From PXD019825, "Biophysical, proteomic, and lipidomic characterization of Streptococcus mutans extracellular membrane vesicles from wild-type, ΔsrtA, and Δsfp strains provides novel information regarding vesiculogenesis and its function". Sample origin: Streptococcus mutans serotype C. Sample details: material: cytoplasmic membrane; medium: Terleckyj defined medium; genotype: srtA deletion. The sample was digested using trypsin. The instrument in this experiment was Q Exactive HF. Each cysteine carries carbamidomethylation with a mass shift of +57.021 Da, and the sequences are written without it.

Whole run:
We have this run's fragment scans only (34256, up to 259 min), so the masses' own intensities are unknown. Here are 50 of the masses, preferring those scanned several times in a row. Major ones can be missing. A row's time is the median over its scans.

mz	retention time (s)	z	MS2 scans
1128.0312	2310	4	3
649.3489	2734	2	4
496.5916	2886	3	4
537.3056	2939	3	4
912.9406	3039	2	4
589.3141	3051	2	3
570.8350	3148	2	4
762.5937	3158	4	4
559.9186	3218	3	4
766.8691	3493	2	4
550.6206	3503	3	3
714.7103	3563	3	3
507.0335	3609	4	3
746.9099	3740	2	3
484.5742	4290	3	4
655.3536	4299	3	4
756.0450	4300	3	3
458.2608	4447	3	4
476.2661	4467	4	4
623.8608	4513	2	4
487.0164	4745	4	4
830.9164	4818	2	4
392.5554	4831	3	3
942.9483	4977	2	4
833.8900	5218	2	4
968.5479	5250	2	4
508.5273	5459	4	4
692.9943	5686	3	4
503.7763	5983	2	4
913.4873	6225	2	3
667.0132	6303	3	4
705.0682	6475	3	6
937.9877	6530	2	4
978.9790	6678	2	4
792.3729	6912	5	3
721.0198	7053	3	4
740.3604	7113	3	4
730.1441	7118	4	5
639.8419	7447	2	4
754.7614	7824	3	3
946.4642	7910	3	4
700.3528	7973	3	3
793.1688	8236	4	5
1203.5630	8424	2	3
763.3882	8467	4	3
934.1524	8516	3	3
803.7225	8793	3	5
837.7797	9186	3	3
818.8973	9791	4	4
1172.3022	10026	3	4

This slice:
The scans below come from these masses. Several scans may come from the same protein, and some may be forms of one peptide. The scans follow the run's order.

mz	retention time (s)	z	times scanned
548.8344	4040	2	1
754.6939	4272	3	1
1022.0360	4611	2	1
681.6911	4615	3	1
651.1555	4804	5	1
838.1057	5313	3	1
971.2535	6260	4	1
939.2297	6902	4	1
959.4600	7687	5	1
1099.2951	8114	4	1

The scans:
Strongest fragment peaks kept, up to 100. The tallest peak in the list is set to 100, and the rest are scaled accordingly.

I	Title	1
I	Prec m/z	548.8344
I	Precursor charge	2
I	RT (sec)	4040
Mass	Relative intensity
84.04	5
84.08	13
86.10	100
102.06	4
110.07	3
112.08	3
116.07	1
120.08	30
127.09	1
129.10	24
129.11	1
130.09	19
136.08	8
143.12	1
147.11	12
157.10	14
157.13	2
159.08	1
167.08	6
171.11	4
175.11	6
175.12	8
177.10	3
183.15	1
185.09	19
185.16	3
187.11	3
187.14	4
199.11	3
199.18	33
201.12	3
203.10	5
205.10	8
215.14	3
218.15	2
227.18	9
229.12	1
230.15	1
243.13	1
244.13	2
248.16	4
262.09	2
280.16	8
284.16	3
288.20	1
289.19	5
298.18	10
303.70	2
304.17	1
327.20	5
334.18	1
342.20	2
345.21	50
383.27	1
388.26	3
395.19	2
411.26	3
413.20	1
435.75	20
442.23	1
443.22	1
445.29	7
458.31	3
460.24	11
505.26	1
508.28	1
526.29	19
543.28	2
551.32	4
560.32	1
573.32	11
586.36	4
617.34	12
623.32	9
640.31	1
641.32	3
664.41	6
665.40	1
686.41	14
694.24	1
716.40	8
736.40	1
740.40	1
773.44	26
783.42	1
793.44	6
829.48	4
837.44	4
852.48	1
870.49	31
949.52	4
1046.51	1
Candidates, best first: {"ILPSIIDPTK": "almost certain"}
What each peak is: imm K-NH3 (84.08); imm L/I (86.10); y1-H2O (129.10); y1-NH3 (130.09); y1 (147.11); internal PS-CO (157.10); internal PS-H2O (167.08); internal PT-CO (171.11); internal PS (185.09); internal PT (199.11); a2 (199.18); internal SI (201.12); b2 (227.18); internal ID (229.12); y2-H2O (230.15); y2 (248.16); internal LPS-H2O (280.16); internal LPS (298.18); y3-H2O (327.20); internal IID (342.20); y3 (345.21); a4 (383.27); b4 (411.26); y8++ (435.75); y4-H2O (442.23); y4-NH3 (443.22); y4 (460.24); internal PSIID (526.29); y5 (573.32); y6 (686.41); y7 (773.44); y8-H2O (852.48); y8 (870.49)

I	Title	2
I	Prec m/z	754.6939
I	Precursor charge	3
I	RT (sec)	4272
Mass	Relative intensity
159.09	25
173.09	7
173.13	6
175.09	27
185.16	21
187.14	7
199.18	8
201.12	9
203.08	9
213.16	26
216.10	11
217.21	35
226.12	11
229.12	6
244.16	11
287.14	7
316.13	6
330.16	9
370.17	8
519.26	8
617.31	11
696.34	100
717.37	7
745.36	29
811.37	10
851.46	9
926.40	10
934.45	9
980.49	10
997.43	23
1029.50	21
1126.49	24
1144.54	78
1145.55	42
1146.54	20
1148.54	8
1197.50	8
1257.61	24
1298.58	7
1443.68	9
Candidates, best first: no confident match

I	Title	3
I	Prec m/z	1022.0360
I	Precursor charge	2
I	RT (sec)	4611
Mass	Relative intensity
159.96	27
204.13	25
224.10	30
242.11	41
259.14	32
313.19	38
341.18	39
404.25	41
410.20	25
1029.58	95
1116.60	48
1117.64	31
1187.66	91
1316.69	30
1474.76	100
Candidates, best first: {"DLPSGVSAEASPTTINVTVGK": "highly likely"}
What each peak is: y2 (204.13); internal PSGV (341.18); y4 (404.25); y10 (1029.58); y11 (1116.60); y12 (1187.66); y13 (1316.69); y15 (1474.76)

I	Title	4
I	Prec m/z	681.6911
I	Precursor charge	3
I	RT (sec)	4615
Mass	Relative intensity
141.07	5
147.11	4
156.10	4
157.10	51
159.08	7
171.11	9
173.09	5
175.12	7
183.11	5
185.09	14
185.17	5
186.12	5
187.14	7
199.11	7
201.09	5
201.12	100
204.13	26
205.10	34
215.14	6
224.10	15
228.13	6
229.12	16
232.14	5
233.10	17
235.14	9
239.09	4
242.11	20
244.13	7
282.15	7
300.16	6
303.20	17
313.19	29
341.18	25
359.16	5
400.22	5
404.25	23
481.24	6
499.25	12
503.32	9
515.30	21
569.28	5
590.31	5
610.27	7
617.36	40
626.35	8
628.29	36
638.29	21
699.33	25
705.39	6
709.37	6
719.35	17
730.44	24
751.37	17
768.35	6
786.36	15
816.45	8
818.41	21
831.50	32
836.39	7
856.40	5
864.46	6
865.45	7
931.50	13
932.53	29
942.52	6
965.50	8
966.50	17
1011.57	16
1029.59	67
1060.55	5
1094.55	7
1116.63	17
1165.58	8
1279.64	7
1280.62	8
Same neutral mass as scan 3, in a different charge state and at about the same time. Recurring here: scan 3's y2, y4, y10 and y11.
Candidates, best first: {"DLPSGVSAEASPTTINVTVGK": "almost certain"}
What each peak is: internal SA-H2O (141.07); y1 (147.11); internal GV (157.10); internal SA (159.08); internal PT-CO (171.11); internal AE-CO (173.09); internal PS (185.09); y2-H2O (186.12); internal TI-CO (187.14); internal PT (199.11); internal AE (201.09); a2 (201.12); y2 (204.13); internal TI (215.14); internal PSG-H2O (224.10); internal IN (228.13); b2 (229.12); internal PSG (242.11); internal SGV (244.13); internal PTT-H2O (282.15); internal PTT (300.16); y3 (303.20); internal PSGV (341.18); internal SAEA (359.16); y4 (404.25); internal PSGVSA (499.25); y5 (503.32); y10++ (515.30); y6 (617.36); y7 (730.44); y8 (831.50); b9 (856.40); y9 (932.53); y10-H2O (1011.57); y10 (1029.59); y11 (1116.63)
Probably mixed in: TMATIDKNAQTLLNEYGR (3+, m/z 680.34): y1 (175.12); y2 (232.14); b2 (233.10); y5 (638.29); y6 (751.37); y7 (864.46); y8 (965.50)

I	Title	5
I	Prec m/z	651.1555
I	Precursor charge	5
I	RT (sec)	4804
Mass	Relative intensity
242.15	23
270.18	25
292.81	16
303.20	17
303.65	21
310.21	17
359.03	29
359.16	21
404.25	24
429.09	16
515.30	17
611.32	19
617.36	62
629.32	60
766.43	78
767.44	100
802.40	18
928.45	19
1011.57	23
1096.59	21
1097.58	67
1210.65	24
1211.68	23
Against scan 4, this peptide measures about 1208.69 Da heavier. The peaks in common include scan 4's y3, y4, y6 and y10++.
Candidates, best first: {"EGTNKVPLEIKDLPSGVSAEASPTTINVTVGK": "about even"}
What each peak is: y3 (303.20); internal VPL (310.21); internal SAEA (359.16); y4 (404.25); y10++ (515.30); b6-H2O (611.32); y6 (617.36); b6 (629.32)

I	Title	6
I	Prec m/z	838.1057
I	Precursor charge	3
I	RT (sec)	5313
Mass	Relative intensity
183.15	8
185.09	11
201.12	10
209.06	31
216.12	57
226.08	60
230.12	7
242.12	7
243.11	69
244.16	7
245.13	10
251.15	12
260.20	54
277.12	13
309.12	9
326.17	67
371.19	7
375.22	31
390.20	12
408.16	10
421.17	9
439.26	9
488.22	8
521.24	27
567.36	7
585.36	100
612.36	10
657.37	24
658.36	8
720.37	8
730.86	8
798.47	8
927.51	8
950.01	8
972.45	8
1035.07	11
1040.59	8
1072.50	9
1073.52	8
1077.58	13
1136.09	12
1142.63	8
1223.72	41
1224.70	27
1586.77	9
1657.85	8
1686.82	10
Candidates, best first: {"NQTTGLLQTYNHTLENVPIDIK": "highly likely"}
What each peak is: b2-NH3 (226.08); b2 (243.11); y2 (260.20); internal PID (326.17); y3 (375.22); internal PIDI (439.26); y5-H2O (567.36); y5 (585.36); y7 (798.47); y8 (927.51); y9 (1040.59)

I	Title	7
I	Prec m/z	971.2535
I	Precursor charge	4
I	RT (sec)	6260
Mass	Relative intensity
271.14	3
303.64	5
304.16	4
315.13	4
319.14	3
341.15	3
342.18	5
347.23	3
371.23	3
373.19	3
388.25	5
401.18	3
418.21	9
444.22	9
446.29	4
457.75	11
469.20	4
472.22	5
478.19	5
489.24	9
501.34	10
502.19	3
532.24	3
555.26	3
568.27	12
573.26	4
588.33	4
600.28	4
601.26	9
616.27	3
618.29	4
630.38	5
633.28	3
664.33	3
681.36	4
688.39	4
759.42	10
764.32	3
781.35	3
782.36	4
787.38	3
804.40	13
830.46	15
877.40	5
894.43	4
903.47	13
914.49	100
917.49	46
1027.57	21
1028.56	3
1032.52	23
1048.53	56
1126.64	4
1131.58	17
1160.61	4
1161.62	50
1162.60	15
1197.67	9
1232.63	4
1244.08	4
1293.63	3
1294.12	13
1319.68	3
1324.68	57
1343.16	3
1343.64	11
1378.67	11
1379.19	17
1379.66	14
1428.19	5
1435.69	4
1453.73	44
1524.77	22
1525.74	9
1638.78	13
Candidates, best first: {"KISTSASEVEVTSDESTIEQIDHVVAVLPENQVLSK": "highly likely"}
What each peak is: internal NQV (342.18); y3 (347.23); y4 (446.29); y8++ (457.75); internal PENQ (469.20); internal PENQV (568.27); b6 (588.33); internal PENQVL (681.36); y6 (688.39); b15++ (782.36); b8-NH3 (787.38); b8 (804.40); b9 (903.47); y8 (914.49); y9 (1027.57); b10 (1032.52); y10 (1126.64); b11 (1131.58); y11 (1197.67); b12 (1232.63); b23++ (1244.08); b24++ (1293.63); b13 (1319.68); b25++ (1343.16); b26++ (1378.67); b27++ (1428.19); b29-NH3++ (1524.77); y30-H2O++ (1638.78)

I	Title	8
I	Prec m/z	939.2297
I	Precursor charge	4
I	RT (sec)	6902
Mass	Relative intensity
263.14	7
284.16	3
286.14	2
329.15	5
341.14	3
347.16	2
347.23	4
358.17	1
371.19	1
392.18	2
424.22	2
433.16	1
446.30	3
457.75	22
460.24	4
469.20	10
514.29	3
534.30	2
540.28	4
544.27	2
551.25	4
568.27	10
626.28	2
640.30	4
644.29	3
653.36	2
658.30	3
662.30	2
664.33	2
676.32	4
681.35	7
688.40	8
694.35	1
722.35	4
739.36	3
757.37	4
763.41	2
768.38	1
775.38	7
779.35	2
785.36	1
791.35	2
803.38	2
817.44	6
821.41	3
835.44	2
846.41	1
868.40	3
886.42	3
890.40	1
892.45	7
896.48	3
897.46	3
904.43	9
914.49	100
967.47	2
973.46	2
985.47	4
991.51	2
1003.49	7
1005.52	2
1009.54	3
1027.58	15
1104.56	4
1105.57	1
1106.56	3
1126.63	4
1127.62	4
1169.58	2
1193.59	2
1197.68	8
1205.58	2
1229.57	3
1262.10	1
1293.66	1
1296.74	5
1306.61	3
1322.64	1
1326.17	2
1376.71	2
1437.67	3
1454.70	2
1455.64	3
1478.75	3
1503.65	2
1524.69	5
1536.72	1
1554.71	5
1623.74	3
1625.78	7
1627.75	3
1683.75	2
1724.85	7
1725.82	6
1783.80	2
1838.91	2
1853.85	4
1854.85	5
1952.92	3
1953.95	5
Compared with scan 7, the neutral mass is about 128.10 Da lighter. The peaks in common include that scan's y3, y4, y6, y8, y8++, y9, y10 and y11. Shifted by that mass: scan 7's b6 to 460.24 (b5 here), b8 to 676.32 (b7 here), b9 to 775.38 (b8 here), b10 to 904.43 (b9 here), b11 to 1003.49 (b10 here).
Candidates, best first: {"ISTSASEVEVTSDESTIEQIDHVVAVLPENQVLSK": "almost certain"}
What each peak is: b3-H2O (284.16); internal PEN (341.14); internal STSA (347.16); y3 (347.23); b4-H2O (371.19); internal TSDE (433.16); y4 (446.30); y8++ (457.75); b5 (460.24); internal PENQ (469.20); y9++ (514.29); internal PENQV (568.27); b7-H2O (658.30); b7 (676.32); internal PENQVL (681.35); y6 (688.40); b8-H2O (757.37); b8 (775.38); y7 (817.44); b9-H2O (886.42); y8-H2O (896.48); y8-NH3 (897.46); b9 (904.43); y8 (914.49); b10-H2O (985.47); b10 (1003.49); y18++ (1009.54); y9 (1027.58); b11 (1104.56); y10 (1126.63); y11 (1197.68); b23++ (1229.57); y12 (1296.74); b13 (1306.61); b16 (1623.74)

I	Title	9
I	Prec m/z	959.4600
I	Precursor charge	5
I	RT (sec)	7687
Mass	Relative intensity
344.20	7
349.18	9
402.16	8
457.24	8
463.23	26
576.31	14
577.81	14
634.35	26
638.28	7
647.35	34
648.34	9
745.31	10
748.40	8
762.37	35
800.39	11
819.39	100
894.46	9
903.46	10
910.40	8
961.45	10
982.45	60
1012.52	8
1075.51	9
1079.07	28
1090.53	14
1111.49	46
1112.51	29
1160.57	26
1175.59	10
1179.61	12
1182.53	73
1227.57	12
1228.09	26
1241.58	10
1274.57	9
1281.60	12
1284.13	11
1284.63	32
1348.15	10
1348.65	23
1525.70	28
Candidates, best first: no reliable match

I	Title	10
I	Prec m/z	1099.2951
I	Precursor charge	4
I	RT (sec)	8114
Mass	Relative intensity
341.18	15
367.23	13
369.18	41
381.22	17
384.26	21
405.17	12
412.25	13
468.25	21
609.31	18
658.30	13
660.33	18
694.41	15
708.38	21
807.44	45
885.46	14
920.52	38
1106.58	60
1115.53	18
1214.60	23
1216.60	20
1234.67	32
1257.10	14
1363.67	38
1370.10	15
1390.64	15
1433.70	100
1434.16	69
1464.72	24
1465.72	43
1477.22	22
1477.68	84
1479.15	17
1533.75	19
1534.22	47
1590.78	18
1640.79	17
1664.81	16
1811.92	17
Candidates, best first: unassigned

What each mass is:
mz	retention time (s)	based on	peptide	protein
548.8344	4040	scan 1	ILPSIIDPTK	YbbR-like domain-containing protein (Q8DTC5)
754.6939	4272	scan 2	not assigned	-
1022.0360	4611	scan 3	DLPSGVSAEASPTTINVTVGK	YbbR-like domain-containing protein (Q8DTC5)
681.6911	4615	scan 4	DLPSGVSAEASPTTINVTVGK	YbbR-like domain-containing protein (Q8DTC5)
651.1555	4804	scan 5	EGTNKVPLEIKDLPSGVSAEASPTTINVTVGK (uncertain)	YbbR-like domain-containing protein (Q8DTC5), if the peptide is right
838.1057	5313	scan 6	NQTTGLLQTYNHTLENVPIDIK	YbbR-like domain-containing protein (Q8DTC5)
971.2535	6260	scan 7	KISTSASEVEVTSDESTIEQIDHVVAVLPENQVLSK	YbbR-like domain-containing protein (Q8DTC5)
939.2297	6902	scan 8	ISTSASEVEVTSDESTIEQIDHVVAVLPENQVLSK	YbbR-like domain-containing protein (Q8DTC5)
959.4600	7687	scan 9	not assigned	-
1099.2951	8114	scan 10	not assigned	-

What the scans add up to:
- Scans 1, 3, 4, 6, 7 and 8: 5 peptides of YbbR-like domain-containing protein (SMU_1427c, Q8DTC5). These scans cover residues 36-57, 117-137, 162-197 and 214-223 of its 318 residues. Scan 5 may belong here too.